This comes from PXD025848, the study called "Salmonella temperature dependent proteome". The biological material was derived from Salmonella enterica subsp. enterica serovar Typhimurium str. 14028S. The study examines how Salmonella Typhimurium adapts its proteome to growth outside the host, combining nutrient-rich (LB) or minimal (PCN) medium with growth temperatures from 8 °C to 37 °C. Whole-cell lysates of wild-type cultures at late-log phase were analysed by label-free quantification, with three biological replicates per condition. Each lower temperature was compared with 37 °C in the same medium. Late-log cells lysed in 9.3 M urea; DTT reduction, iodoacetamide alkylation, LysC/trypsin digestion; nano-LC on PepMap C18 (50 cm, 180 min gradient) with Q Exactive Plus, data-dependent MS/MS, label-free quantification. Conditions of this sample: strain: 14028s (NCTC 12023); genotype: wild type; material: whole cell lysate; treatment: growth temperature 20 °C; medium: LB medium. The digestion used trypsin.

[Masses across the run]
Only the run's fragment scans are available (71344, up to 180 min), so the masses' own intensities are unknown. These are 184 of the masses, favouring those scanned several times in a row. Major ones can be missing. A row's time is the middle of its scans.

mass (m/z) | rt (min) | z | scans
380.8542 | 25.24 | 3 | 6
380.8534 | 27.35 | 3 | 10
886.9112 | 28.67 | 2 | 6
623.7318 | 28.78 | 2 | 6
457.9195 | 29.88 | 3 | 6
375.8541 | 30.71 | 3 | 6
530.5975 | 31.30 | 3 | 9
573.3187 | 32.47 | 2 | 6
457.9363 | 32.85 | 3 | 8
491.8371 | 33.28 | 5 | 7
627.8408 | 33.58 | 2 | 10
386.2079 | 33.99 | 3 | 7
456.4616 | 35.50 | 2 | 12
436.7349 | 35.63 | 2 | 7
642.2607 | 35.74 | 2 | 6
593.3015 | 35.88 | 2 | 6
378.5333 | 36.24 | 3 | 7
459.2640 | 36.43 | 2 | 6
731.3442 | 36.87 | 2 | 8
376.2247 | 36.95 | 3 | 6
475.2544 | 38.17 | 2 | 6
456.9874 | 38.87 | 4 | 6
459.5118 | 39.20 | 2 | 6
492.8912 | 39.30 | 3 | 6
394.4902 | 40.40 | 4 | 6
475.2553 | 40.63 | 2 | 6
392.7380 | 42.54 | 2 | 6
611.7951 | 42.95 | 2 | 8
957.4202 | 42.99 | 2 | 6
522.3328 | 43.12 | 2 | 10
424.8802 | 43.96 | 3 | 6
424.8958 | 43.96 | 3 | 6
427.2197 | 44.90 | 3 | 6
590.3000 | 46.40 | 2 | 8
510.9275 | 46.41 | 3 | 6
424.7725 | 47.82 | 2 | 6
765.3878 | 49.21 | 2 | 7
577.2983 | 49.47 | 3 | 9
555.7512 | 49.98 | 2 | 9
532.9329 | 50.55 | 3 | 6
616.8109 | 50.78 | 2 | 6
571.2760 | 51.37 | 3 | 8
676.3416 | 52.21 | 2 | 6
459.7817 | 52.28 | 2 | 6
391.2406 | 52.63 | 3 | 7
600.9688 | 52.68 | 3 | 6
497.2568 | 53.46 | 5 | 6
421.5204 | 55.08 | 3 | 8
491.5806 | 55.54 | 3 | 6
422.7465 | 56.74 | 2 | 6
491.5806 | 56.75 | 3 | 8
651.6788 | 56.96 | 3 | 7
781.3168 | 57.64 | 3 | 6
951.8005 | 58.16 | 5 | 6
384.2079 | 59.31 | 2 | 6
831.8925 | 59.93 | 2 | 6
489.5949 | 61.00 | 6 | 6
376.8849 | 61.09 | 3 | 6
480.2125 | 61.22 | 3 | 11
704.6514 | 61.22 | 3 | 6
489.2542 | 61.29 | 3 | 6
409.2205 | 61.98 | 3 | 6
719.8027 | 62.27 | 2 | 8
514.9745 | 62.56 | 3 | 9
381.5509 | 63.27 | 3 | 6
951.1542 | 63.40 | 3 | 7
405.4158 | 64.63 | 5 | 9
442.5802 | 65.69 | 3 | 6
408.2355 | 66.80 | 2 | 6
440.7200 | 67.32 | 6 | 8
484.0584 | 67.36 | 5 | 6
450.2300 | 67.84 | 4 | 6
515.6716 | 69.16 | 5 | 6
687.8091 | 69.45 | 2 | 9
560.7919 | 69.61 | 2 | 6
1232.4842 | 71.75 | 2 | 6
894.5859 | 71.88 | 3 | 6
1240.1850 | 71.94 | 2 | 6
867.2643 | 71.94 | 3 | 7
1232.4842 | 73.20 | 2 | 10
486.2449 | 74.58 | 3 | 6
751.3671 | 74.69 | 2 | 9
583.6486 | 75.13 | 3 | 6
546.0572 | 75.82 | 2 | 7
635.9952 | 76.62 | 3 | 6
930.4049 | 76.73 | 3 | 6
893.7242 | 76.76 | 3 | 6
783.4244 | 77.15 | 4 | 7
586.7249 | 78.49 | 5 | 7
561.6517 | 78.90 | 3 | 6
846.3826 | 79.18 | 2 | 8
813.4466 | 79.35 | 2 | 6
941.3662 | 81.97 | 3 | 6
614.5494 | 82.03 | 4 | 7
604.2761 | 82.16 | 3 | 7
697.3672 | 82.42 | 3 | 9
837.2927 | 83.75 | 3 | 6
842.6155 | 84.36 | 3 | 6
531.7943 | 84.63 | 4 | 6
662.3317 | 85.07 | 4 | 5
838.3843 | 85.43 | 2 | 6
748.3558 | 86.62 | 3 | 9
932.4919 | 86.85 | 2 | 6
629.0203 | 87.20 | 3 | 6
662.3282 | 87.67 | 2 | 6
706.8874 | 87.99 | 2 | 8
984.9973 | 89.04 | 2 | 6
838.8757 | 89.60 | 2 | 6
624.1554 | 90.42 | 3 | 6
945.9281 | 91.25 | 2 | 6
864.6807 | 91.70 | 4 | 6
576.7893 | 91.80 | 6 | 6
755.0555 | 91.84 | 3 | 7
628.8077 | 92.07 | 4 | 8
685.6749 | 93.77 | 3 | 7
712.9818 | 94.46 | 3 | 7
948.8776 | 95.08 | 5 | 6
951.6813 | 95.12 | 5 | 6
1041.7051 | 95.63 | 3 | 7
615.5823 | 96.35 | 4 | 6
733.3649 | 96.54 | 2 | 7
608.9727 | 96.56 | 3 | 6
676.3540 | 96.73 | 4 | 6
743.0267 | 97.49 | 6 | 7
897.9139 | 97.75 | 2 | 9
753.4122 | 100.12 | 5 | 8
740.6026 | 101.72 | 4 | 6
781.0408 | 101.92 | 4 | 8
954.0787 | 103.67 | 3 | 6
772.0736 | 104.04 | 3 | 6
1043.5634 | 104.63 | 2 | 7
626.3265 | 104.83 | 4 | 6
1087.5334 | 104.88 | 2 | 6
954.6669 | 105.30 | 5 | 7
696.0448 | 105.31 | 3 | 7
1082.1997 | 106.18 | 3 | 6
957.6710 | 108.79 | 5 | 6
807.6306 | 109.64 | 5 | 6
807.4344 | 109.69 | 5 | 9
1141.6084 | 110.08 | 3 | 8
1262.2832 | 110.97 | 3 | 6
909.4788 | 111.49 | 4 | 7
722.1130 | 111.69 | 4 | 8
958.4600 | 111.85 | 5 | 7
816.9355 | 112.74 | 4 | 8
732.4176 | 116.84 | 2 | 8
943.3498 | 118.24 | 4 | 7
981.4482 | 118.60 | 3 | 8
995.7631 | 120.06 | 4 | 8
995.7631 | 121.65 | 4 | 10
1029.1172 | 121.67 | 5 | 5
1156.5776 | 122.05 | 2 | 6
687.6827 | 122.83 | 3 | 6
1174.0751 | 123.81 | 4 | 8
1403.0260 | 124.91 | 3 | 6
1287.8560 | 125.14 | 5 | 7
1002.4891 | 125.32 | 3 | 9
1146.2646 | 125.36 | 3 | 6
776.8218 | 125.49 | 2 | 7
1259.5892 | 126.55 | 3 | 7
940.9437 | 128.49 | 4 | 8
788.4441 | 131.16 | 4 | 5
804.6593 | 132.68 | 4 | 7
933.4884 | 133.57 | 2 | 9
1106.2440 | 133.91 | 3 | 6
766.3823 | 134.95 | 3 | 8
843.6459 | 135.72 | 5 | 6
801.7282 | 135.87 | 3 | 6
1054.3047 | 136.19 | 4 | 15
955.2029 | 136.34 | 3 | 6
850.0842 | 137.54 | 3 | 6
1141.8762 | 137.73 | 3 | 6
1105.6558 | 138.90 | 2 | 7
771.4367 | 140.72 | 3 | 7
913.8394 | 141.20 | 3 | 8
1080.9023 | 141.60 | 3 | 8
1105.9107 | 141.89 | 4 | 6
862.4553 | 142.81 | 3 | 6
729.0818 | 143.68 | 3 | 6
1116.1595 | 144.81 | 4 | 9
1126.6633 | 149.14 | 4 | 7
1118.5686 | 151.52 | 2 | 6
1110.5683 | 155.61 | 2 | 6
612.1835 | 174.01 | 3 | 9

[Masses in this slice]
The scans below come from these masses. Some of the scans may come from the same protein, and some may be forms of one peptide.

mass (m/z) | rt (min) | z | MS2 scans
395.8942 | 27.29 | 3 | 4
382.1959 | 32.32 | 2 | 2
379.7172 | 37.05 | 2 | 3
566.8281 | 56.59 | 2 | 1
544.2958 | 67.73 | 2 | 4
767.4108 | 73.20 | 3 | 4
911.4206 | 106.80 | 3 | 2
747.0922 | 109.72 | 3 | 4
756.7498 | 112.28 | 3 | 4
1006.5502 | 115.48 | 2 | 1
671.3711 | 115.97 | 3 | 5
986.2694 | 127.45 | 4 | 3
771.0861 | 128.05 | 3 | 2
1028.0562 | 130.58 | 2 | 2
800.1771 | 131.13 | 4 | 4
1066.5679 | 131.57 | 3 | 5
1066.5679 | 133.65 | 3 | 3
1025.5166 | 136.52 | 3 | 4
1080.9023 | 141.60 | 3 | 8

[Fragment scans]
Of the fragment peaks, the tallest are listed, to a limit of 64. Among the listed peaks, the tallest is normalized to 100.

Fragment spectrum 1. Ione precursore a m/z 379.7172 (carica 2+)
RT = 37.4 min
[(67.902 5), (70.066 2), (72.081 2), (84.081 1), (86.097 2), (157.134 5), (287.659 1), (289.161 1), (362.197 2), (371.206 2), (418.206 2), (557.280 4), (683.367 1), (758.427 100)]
Matches:
1. AIREGGR (0.90)
Assigned peaks:
- 289.161: y3
- 418.206: y4
- 287.659: y5^2
- 557.280: y5-NH3
- 157.134: a2
- 371.206: p-NH3^2
- 758.427: p
- 86.097: imm(L/I)

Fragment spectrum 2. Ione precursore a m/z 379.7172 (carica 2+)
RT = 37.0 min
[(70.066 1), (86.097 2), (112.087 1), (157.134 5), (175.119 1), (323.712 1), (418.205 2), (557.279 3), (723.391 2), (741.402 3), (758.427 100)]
Matches:
1. AIREGGR (0.90)
Assigned peaks:
- 175.119: y1
- 418.205: y4
- 557.279: y5-NH3
- 157.134: a2
- 758.427: p
- 86.097: imm(L/I)
- 112.087: imm(R-NH3)

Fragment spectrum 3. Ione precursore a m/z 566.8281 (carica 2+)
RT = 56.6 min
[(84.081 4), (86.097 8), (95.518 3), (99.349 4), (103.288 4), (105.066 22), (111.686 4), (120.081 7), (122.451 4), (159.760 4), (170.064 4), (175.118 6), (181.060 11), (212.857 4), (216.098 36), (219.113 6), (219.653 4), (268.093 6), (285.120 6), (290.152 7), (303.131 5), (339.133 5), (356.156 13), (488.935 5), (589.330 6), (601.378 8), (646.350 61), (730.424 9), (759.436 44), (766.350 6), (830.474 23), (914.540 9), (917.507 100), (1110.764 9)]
Matches: not identified
Part of the spectrum fits: SQSALGTAIER/2 at m/z 566.80, with y1 175.118, b2 216.098, b3 303.131, y5 589.330, y6 646.350, y7 759.436, y8 830.474, y9 917.507

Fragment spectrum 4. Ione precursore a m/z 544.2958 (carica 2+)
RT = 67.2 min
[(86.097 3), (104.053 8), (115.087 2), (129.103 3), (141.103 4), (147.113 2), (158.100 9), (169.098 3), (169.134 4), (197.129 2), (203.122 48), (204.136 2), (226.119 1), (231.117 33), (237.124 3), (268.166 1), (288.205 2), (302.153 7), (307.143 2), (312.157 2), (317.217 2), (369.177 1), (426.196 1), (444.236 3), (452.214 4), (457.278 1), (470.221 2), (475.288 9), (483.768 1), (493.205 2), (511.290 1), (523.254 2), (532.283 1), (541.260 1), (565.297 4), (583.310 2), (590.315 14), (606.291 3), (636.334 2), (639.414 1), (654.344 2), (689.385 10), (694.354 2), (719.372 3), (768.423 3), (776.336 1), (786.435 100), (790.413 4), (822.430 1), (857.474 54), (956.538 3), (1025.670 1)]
Matches:
1. MVAPVDGTIGK (0.99)
Assigned peaks:
- 147.113: y1
- 204.136: y2
- 317.217: y3
- 475.288: y5
- 590.315: y6
- 689.385: y7
- 786.435: y8
- 857.474: y9
- 956.538: y10
- 231.117: b2
- 302.153: b3
- 129.103: y1-H2O
- 457.278: y5-H2O
- 768.423: y8-H2O
- 203.122: a2
- 141.103: int. AP-CO
- 169.098: int. AP
- 169.134: int. PV-CO
- 197.129: int. PV
- 268.166: int. VAP
- 312.157: int. PVD
- 369.177: int. PVDG
- 470.221: int. PVDGT
- 583.310: int. PVDGTI
- 86.097: imm(L/I)
- 104.053: imm(M)

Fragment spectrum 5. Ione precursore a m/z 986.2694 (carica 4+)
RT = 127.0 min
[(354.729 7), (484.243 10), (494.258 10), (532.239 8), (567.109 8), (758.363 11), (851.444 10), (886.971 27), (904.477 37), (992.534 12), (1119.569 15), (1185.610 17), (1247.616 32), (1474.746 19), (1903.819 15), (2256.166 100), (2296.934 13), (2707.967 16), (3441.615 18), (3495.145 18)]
Matches:
1. SLVSDDKKDTGTIEIVAPLSGEIVNIEDVPDVVFAEK (0.60)
Assigned peaks:
- 494.258: y4
- 904.477: y8
- 1474.746: y13
- 1247.616: b12
- 851.444: b16^2
- 886.971: b17^2
- 2256.166: b22
- 484.243: b5-H2O
- 1119.569: b22-H2O^2

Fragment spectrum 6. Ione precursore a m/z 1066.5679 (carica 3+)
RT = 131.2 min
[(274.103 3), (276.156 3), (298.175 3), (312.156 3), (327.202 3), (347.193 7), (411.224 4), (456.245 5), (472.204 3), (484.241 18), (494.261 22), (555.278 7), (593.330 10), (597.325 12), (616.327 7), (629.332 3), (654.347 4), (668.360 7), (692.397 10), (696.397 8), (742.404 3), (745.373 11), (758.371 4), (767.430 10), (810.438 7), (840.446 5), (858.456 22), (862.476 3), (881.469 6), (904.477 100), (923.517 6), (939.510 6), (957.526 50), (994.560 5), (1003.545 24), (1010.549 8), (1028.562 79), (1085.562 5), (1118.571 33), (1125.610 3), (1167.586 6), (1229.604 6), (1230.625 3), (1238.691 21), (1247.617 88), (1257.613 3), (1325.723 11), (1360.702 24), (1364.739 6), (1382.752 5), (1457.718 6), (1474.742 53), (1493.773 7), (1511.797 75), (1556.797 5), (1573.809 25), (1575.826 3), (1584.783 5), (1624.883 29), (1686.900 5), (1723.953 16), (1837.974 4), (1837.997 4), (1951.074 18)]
Matches:
1. KDTGTIEIVAPLSGEIVNIEDVPDVVFAEK (0.99)
Assigned peaks:
- 276.156: y2
- 347.193: y3
- 494.261: y4
- 593.330: y5
- 692.397: y6
- 904.477: y8
- 1003.545: y9
- 1118.571: y10
- 1247.617: y11
- 1360.702: y12
- 1474.742: y13
- 1573.809: y14
- 1686.900: y15
- 1085.562: y20^2
- 616.327: b6
- 745.373: b7
- 858.456: b8
- 957.526: b9
- 1028.562: b10
- 1125.610: b11
- 1238.691: b12
- 1325.723: b13
- 1382.752: b14
- 1511.797: b15
- 1624.883: b16
- 1723.953: b17
- 862.476: b17^2
- 1837.997: b18
- 1951.074: b19
- 1229.604: y11-H2O
- 1457.718: y13-NH3
- 1556.797: y14-NH3
- 840.446: b8-H2O
- 939.510: b9-H2O
- 1010.549: b10-H2O
- 1364.739: b14-H2O
- 1493.773: b15-H2O
- 274.103: int. DTG
- 298.175: int. PLS
- 312.156: int. DVP
- 327.202: int. IVN
- 411.224: int. VPDV
- 456.245: int. EIVN
- 472.204: int. NIED
- 484.241: int. PLSGE
- 597.325: int. PLSGEI
- 629.332: int. PDVVFA

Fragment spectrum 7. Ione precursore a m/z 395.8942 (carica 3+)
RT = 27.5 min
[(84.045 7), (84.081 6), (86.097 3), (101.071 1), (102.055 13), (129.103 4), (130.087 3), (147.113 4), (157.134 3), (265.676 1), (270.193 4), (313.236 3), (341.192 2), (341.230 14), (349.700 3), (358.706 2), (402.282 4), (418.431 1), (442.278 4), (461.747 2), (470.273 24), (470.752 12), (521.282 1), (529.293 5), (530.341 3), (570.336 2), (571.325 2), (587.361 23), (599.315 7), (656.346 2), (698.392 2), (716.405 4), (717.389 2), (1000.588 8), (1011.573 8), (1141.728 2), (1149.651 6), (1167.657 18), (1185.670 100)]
Matches:
1. RIAEEGQRVK (0.99)
Assigned peaks:
- 147.113: y1
- 402.282: y3
- 530.341: y4
- 265.676: y4^2
- 587.361: y5
- 716.405: y6
- 358.706: y6^2
- 270.193: b2
- 341.230: b3
- 470.273: b4
- 599.315: b5
- 470.752: b8^2
- 129.103: y1-H2O
- 130.087: y1-NH3
- 570.336: y5-NH3
- 698.392: y6-H2O
- 349.700: y6-H2O^2
- 461.747: b8-H2O^2
- 313.236: a3
- 442.278: a4
- 1185.670: p
- 84.045: imm(E-H2O)
- 84.081: imm(K-NH3)
- 86.097: imm(L/I)
- 101.071: imm(Q)
- 102.055: imm(E)

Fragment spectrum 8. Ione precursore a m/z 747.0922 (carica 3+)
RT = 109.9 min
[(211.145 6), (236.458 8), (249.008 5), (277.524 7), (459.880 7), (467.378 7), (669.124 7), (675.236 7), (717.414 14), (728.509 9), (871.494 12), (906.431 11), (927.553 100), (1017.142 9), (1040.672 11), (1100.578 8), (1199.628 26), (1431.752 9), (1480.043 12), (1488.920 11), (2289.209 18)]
Matches:
1. VKVGDPVIEFDLPLLEEKAK (0.60)
Assigned peaks:
- 717.414: y6
- 927.553: y8
- 1431.752: y12
- 1199.628: b11
- 211.145: b2-NH3

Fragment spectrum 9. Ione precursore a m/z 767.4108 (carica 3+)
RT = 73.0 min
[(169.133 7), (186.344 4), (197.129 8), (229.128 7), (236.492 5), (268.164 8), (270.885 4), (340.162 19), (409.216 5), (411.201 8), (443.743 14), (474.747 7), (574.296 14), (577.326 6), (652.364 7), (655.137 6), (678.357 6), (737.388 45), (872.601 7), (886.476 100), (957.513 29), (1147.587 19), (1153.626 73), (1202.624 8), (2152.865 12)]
Matches:
1. ISHASLQPGGQAPVAPSAINAGTR (0.90)
Assigned peaks:
- 886.476: y9
- 443.743: y9^2
- 957.513: y10
- 1153.626: y12
- 577.326: y12^2
- 409.216: b4
- 737.388: b7
- 474.747: b10^2
- 1147.587: b12
- 574.296: b12^2
- 169.133: int. PV-CO
- 197.129: int. PV
- 268.164: int. APV
- 340.162: int. QPGG
- 411.201: int. PGGQA

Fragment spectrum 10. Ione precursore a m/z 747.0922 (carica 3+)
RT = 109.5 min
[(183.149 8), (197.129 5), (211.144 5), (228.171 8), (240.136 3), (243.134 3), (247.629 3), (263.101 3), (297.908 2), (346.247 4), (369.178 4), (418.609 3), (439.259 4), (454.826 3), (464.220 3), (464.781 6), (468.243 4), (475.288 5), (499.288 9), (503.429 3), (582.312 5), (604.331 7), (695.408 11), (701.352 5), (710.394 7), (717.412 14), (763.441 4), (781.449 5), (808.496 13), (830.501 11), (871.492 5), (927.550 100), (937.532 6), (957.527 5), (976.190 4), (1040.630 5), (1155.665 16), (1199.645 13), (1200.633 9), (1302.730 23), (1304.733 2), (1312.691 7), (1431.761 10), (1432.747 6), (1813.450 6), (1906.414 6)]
Matches:
1. VKVGDPVIEFDLPLLEEKAK (0.99)
Assigned peaks:
- 346.247: y3
- 475.288: y4
- 604.331: y5
- 717.412: y6
- 830.501: y7
- 927.550: y8
- 1040.630: y9
- 1155.665: y10
- 1302.730: y11
- 1431.761: y12
- 228.171: b2
- 499.288: b5
- 695.408: b7
- 808.496: b8
- 937.532: b9
- 1199.645: b11
- 211.144: b2-NH3
- 197.129: int. PV
- 243.134: int. IE
- 263.101: int. FD
- 369.178: int. VGDP
- 582.312: int. PLLEE
- 701.352: int. PVIEFD

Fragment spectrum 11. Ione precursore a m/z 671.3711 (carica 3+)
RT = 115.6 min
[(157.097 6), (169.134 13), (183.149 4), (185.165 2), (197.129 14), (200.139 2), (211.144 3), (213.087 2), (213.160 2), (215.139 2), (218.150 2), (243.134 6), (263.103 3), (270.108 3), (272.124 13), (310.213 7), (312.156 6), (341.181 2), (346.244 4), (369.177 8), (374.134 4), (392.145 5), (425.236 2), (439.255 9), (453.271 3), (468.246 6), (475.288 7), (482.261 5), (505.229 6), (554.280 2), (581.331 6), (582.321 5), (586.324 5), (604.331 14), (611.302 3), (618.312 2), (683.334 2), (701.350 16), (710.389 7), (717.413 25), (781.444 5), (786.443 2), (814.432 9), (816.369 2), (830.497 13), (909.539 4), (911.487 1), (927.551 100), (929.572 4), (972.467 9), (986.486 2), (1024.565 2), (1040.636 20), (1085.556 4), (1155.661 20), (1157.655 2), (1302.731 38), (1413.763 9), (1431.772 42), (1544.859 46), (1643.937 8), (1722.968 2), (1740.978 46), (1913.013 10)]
Compared with scan 10, this peptide measures about 227.16 Da lighter. Shared peaks include that scan's y5, y6, y7, y8, y9, y10, y11 and y12. Shifted by that mass: scan 10's b5 to 272.124 (b3 here), b7 to 468.246 (b5 here), b8 to 581.331 (b6 here), b11 to 972.467 (b9 here).
Matches:
1. VGDPVIEFDLPLLEEKAK (0.99)
Assigned peaks:
- 218.150: y2
- 346.244: y3
- 475.288: y4
- 604.331: y5
- 717.413: y6
- 830.497: y7
- 927.551: y8
- 1040.636: y9
- 1155.661: y10
- 1302.731: y11
- 1431.772: y12
- 1544.859: y13
- 1643.937: y14
- 1740.978: y15
- 1913.013: y17
- 157.097: b2
- 272.124: b3
- 369.177: b4
- 468.246: b5
- 581.331: b6
- 972.467: b9
- 1085.556: b10
- 200.139: y2-H2O
- 586.324: y5-H2O
- 909.539: y8-H2O
- 1413.763: y12-H2O
- 1722.968: y15-H2O
- 341.181: a4
- 169.134: int. PV-CO
- 183.149: int. LP-CO
- 185.165: int. VI-CO
- 197.129: int. PV
- 211.144: int. LP
- 213.087: int. DP
- 213.160: int. VI
- 215.139: int. IE-CO
- 243.134: int. IE
- 263.103: int. FD
- 270.108: int. GDP
- 310.213: int. PVI
- 312.156: int. DPV
- 374.134: int. EFD-H2O
- 392.145: int. EFD
- 425.236: int. DPVI
- 439.255: int. PVIE
- 453.271: int. PLLE
- 505.229: int. IEFD
- 701.350: int. PVIEFD

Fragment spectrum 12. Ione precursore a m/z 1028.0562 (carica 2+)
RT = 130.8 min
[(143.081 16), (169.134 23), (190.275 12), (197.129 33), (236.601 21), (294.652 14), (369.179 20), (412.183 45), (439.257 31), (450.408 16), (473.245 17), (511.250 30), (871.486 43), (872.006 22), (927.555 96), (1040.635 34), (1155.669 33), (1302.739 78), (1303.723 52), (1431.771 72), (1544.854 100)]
Matches:
1. [Carbamyl]-VGDPVIEFDLPLLEEKAK (0.35)
Assigned peaks:
- 927.555: y8
- 1040.635: y9
- 1155.669: y10
- 1302.739: y11
- 1431.771: y12
- 1544.854: y13
- 143.081: b1
- 412.183: b4
- 511.250: b5
- 169.134: int. PV-CO
- 197.129: int. PV
- 369.179: int. GDPV
- 439.257: int. PVIE

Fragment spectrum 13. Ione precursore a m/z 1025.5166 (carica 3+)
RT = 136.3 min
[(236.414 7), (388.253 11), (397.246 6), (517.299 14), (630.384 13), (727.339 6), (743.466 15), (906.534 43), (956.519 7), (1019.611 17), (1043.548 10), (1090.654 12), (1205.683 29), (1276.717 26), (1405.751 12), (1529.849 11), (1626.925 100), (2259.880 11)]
Matches:
1. LSPVGTFQNVDNGPNEEADALYLIEALGK (0.90)
Assigned peaks:
- 388.253: y4
- 517.299: y5
- 630.384: y6
- 743.466: y7
- 906.534: y8
- 1019.611: y9
- 1090.654: y10
- 1205.683: y11
- 1276.717: y12
- 1405.751: y13
- 397.246: b4
- 1043.548: b10

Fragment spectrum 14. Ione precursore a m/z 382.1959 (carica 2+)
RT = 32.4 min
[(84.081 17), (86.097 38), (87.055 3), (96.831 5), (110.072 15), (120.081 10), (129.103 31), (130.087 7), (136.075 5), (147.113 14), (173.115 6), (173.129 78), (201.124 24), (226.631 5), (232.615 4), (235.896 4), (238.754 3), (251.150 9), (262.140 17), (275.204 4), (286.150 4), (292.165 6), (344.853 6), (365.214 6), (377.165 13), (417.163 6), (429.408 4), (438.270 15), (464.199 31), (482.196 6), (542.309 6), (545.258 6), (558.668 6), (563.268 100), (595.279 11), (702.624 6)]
Matches:
1. SLVSDDK (0.99)
Assigned peaks:
- 147.113: y1
- 262.140: y2
- 377.165: y3
- 464.199: y4
- 563.268: y5
- 201.124: b2
- 129.103: y1-H2O
- 130.087: y1-NH3
- 545.258: y5-H2O
- 173.129: a2
- 417.163: int. VSDD
- 84.081: imm(K-NH3)
- 86.097: imm(L/I)

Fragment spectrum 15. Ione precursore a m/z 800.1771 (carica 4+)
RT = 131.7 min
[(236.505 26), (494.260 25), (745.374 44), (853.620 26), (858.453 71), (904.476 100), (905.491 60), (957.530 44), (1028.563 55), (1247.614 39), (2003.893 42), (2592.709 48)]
The same neutral mass as scan 6, in a different charge state and at about the same time. Shared peaks include that scan's b7, b8, b9, b10, y4, y8 and y11.
Matches:
1. KDTGTIEIVAPLSGEIVNIEDVPDVVFAEK (0.60)
Assigned peaks:
- 494.260: y4
- 904.476: y8
- 1247.614: y11
- 745.374: b7
- 858.453: b8
- 957.530: b9
- 1028.563: b10

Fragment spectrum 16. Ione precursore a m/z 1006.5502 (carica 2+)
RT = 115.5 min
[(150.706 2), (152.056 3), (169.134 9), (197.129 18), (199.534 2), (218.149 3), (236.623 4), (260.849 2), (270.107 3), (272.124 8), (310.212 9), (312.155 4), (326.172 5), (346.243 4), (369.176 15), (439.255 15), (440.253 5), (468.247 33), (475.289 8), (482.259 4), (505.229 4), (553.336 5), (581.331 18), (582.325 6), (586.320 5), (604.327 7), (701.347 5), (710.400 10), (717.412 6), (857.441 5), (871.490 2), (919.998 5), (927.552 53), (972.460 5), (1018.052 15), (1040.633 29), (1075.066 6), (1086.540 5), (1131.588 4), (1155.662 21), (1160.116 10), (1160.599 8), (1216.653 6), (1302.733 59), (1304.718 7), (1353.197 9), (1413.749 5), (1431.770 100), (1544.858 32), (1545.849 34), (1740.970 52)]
The same neutral mass as scan 11, in a different charge state and at about the same time. Shared peaks include that scan's y6, y8, y9, y10, y11, y12, y13 and y15.
Matches:
1. VGDPVIEFDLPLLEEKAK (0.99)
Assigned peaks:
- 218.149: y2
- 346.243: y3
- 475.289: y4
- 604.327: y5
- 717.412: y6
- 927.552: y8
- 1040.633: y9
- 1155.662: y10
- 1302.733: y11
- 1431.770: y12
- 1544.858: y13
- 1740.970: y15
- 272.124: b3
- 369.176: b4
- 468.247: b5
- 581.331: b6
- 857.441: b8
- 972.460: b9
- 586.320: y5-H2O
- 1413.749: y12-H2O
- 919.998: y16-NH3^2
- 440.253: a5
- 553.336: a6
- 169.134: int. PV-CO
- 197.129: int. PV
- 270.107: int. GDP
- 310.212: int. PVI
- 312.155: int. DPV
- 326.172: int. DLP
- 439.255: int. PVIE
- 505.229: int. IEFD
- 701.347: int. PVIEFD
- 1545.849: y13+i

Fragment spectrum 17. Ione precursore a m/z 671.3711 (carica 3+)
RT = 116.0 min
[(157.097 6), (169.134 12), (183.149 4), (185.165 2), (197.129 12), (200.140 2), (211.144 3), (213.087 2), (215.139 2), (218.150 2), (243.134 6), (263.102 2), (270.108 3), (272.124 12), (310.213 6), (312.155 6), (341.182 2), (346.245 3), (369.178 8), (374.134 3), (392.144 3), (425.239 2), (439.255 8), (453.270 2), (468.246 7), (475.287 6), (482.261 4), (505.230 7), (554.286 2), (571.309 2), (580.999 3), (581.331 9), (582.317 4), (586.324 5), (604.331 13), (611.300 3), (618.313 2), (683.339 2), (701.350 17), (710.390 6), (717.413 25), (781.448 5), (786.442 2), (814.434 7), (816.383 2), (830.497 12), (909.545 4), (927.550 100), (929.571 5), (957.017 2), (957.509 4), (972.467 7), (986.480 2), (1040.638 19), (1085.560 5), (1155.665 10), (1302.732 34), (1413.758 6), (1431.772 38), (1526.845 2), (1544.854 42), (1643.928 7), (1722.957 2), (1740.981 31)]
Same precursor as scan 11 and at about the same time. Shared peaks include scan 11's y8, y9, y10, y11, y12, y13, y14 and y15.
Matches:
1. VGDPVIEFDLPLLEEKAK (0.99)
Assigned peaks:
- 218.150: y2
- 346.245: y3
- 475.287: y4
- 604.331: y5
- 717.413: y6
- 830.497: y7
- 927.550: y8
- 1040.638: y9
- 1155.665: y10
- 1302.732: y11
- 1431.772: y12
- 1544.854: y13
- 1643.928: y14
- 1740.981: y15
- 580.999: y15^3
- 957.017: y17^2
- 157.097: b2
- 272.124: b3
- 369.178: b4
- 468.246: b5
- 581.331: b6
- 972.467: b9
- 1085.560: b10
- 200.140: y2-H2O
- 586.324: y5-H2O
- 909.545: y8-H2O
- 1413.758: y12-H2O
- 1526.845: y13-H2O
- 1722.957: y15-H2O
- 341.182: a4
- 169.134: int. PV-CO
- 183.149: int. LP-CO
- 197.129: int. PV
- 211.144: int. LP
- 213.087: int. DP
- 215.139: int. IE-CO
- 243.134: int. IE
- 263.102: int. FD
- 270.108: int. GDP
- 310.213: int. PVI
- 312.155: int. DPV
- 374.134: int. EFD-H2O
- 392.144: int. EFD
- 425.239: int. DPVI
- 439.255: int. PVIE
- 453.270: int. PLLE
- 505.230: int. IEFD
- 582.317: int. PLLEE
- 701.350: int. PVIEFD

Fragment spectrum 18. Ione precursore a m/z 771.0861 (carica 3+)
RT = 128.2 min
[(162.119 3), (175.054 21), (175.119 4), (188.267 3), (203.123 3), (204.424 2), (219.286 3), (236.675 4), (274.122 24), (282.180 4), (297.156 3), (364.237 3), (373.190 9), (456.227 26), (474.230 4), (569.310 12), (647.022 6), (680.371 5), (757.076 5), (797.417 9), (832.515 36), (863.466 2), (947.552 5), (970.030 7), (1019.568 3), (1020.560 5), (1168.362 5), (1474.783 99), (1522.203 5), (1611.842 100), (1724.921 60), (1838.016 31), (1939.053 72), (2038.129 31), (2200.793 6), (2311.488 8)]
Matches:
1. [Carbamyl]-MVVTLIHPIAMDDGLRFAIR (0.90)
Assigned peaks:
- 175.119: y1
- 832.515: y7
- 1474.783: y13
- 1611.842: y14
- 1724.921: y15
- 1838.016: y16
- 1939.053: y17
- 970.030: y17^2
- 647.022: y17^3
- 2038.129: y18
- 1019.568: y18^2
- 175.054: b1
- 274.122: b2
- 373.190: b3
- 797.417: y14-H2O^2
- 456.227: b4-H2O
- 569.310: b5-H2O
- 282.180: int. PIA

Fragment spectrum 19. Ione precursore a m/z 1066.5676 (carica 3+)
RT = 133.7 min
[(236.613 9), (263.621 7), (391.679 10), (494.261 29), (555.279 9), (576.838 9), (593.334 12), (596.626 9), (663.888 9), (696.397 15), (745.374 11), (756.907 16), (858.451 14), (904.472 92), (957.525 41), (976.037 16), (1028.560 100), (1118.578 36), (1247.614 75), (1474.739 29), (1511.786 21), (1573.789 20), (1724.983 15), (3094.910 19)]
Same precursor as scan 6, but 2 min later. Recurring here: that scan's b15, y4, y5, y8, y10, y11, y13 and y14.
Matches:
1. KDTGTIEIVAPLSGEIVNIEDVPDVVFAEK (0.90)
Assigned peaks:
- 494.261: y4
- 593.334: y5
- 904.472: y8
- 1118.578: y10
- 1247.614: y11
- 1474.739: y13
- 1573.789: y14
- 745.374: b7
- 858.451: b8
- 957.525: b9
- 1028.560: b10
- 1511.786: b15
- 976.037: b19^2

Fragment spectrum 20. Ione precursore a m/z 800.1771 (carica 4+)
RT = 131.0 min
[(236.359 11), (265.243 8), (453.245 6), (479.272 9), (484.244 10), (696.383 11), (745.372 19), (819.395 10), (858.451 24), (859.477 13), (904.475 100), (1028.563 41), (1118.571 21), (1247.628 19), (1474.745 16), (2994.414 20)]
Same neutral mass as scan 19, in a different charge state, but 3 min earlier. The peaks in common include that scan's b7, b8, b10, y8, y10, y11 and y13.
Matches:
1. KDTGTIEIVAPLSGEIVNIEDVPDVVFAEK (0.90)
Assigned peaks:
- 904.475: y8
- 1118.571: y10
- 1247.628: y11
- 1474.745: y13
- 745.372: b7
- 858.451: b8
- 479.272: b9^2
- 1028.563: b10
- 484.244: int. PLSGE

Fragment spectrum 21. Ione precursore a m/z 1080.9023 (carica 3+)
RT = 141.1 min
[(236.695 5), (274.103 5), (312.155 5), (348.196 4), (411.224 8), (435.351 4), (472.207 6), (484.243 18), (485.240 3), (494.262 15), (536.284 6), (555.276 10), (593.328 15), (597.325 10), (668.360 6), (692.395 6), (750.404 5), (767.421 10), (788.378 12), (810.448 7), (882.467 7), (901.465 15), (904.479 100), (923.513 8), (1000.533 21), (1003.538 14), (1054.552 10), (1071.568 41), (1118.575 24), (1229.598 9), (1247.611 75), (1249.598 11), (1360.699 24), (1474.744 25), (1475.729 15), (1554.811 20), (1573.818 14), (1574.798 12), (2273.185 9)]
Relative to scan 6, the neutral mass is about 43.00 Da heavier. The peaks in common include that scan's y6, y8, y9, y10, y11, y12, y13 and y14. Moved by the same mass: that scan's b7 to 788.378, b8 to 901.465, b9 to 1000.533, b10 to 1071.568, b15 to 1554.811.
Matches:
1. [Carbamyl]-KDTGTIEIVAPLSGEIVNIEDVPDVVFAEK (0.75)
Assigned peaks:
- 494.262: y4
- 593.328: y5
- 692.395: y6
- 904.479: y8
- 1003.538: y9
- 1118.575: y10
- 1247.611: y11
- 1360.699: y12
- 1474.744: y13
- 1573.818: y14
- 788.378: b7
- 901.465: b8
- 1000.533: b9
- 1071.568: b10
- 536.284: b10^2
- 1554.811: b15
- 1229.598: y11-H2O
- 1054.552: b10-NH3
- 274.103: int. DTG
- 312.155: int. DVP
- 411.224: int. VPDV
- 472.207: int. NIED
- 484.243: int. PLSGE
- 597.325: int. PLSGEI

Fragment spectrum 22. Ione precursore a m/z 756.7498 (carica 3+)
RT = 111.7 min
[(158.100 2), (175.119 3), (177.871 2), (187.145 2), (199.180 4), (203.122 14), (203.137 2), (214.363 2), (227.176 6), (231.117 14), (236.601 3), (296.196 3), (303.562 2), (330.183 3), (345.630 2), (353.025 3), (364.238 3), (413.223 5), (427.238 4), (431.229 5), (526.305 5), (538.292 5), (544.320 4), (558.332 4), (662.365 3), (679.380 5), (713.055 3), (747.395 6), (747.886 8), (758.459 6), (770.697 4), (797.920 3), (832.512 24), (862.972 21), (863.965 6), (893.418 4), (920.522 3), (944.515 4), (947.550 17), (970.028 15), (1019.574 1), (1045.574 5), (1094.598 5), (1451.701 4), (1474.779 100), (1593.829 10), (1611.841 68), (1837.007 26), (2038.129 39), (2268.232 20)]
Against scan 18, this peptide measures about 43.01 Da lighter. The peaks in common include scan 18's y1, y7, y13, y14, y17^2, y18 and y18^2. Shifted by that mass: scan 18's b2 to 231.117, b3 to 330.183.
Matches:
1. MVVTLIHPIAMDDGLRFAIR (0.90)
Assigned peaks:
- 175.119: y1
- 832.512: y7
- 947.550: y8
- 1474.779: y13
- 1611.841: y14
- 862.972: y15^2
- 970.028: y17^2
- 2038.129: y18
- 1019.574: y18^2
- 231.117: b2
- 330.183: b3
- 431.229: b4
- 544.320: b5
- 758.459: y6-NH3
- 1593.829: y14-H2O
- 797.920: y14-NH3^2
- 413.223: b4-H2O
- 526.305: b5-H2O
- 203.122: a2
- 2268.232: p
- 199.180: int. LI-CO
- 227.176: int. LI

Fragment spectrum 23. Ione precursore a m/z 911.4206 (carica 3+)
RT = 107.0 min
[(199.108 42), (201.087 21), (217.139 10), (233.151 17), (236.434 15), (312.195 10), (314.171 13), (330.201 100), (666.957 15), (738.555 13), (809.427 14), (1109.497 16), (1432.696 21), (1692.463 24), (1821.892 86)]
Matches:
1. AELNPQRPESFYGGGAEGYTDYPTL (0.90)
Assigned peaks:
- 233.151: y2
- 330.201: y3
- 201.087: b2
- 314.171: b3
- 809.427: b7
- 1432.696: b12
- 312.195: y3-H2O
- 199.108: int. PT

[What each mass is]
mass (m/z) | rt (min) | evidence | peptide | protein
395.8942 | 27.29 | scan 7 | RIAEEGQRVK | crr
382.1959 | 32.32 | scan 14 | SLVSDDK | crr
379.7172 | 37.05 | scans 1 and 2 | AIREGGR | tufA
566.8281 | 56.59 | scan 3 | unknown | -
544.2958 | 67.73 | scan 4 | MVAPVDGTIGK | crr
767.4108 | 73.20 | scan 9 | ISHASLQPGGQAPVAPSAINAGTR | nemA
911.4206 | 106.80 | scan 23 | AELNPQRPESFYGGGAEGYTDYPTL | nemA
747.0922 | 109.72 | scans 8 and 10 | VKVGDPVIEFDLPLLEEKAK | crr
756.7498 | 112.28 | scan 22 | MVVTLIHPIAMDDGLRFAIR | tufA
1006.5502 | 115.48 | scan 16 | VGDPVIEFDLPLLEEKAK | crr
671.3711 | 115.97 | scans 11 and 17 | VGDPVIEFDLPLLEEKAK | crr
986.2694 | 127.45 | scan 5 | SLVSDDKKDTGTIEIVAPLSGEIVNIEDVPDVVFAEK (uncertain) | crr, if the peptide is right
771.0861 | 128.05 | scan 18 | [Carbamyl]-MVVTLIHPIAMDDGLRFAIR | tufA
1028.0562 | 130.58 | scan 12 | [Carbamyl]-VGDPVIEFDLPLLEEKAK (only a guess) | crr, if the peptide is right
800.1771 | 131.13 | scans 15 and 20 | KDTGTIEIVAPLSGEIVNIEDVPDVVFAEK | crr
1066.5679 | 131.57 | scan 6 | KDTGTIEIVAPLSGEIVNIEDVPDVVFAEK | crr
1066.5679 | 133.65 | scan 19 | KDTGTIEIVAPLSGEIVNIEDVPDVVFAEK | crr
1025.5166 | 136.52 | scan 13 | LSPVGTFQNVDNGPNEEADALYLIEALGK | nemA
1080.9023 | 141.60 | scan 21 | [Carbamyl]-KDTGTIEIVAPLSGEIVNIEDVPDVVFAEK (uncertain) | crr, if the peptide is right

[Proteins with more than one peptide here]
- Scans 1, 2, 18 and 22: 2 peptides of Elongation factor Tu (tufA, P0A1H5). These scans cover residues 359-382 of its 394 residues.
- Scans 4, 6, 7, 10, 11, 14, 16, 17, 19 and 20: 6 peptides of PTS system glucose-specific EIIA component (crr, P0A283). These scans cover residues 9-45, 60-70 and 106-133 of its 169 residues. Scans 5, 8, 12, 15 and 21 may belong here too.
- Scans 9, 13 and 23: 3 peptides of N-ethylmaleimide reductase (nemA, A0A0F6B128). These scans cover residues 108-131, 235-263 and 341-365 of its 365 residues.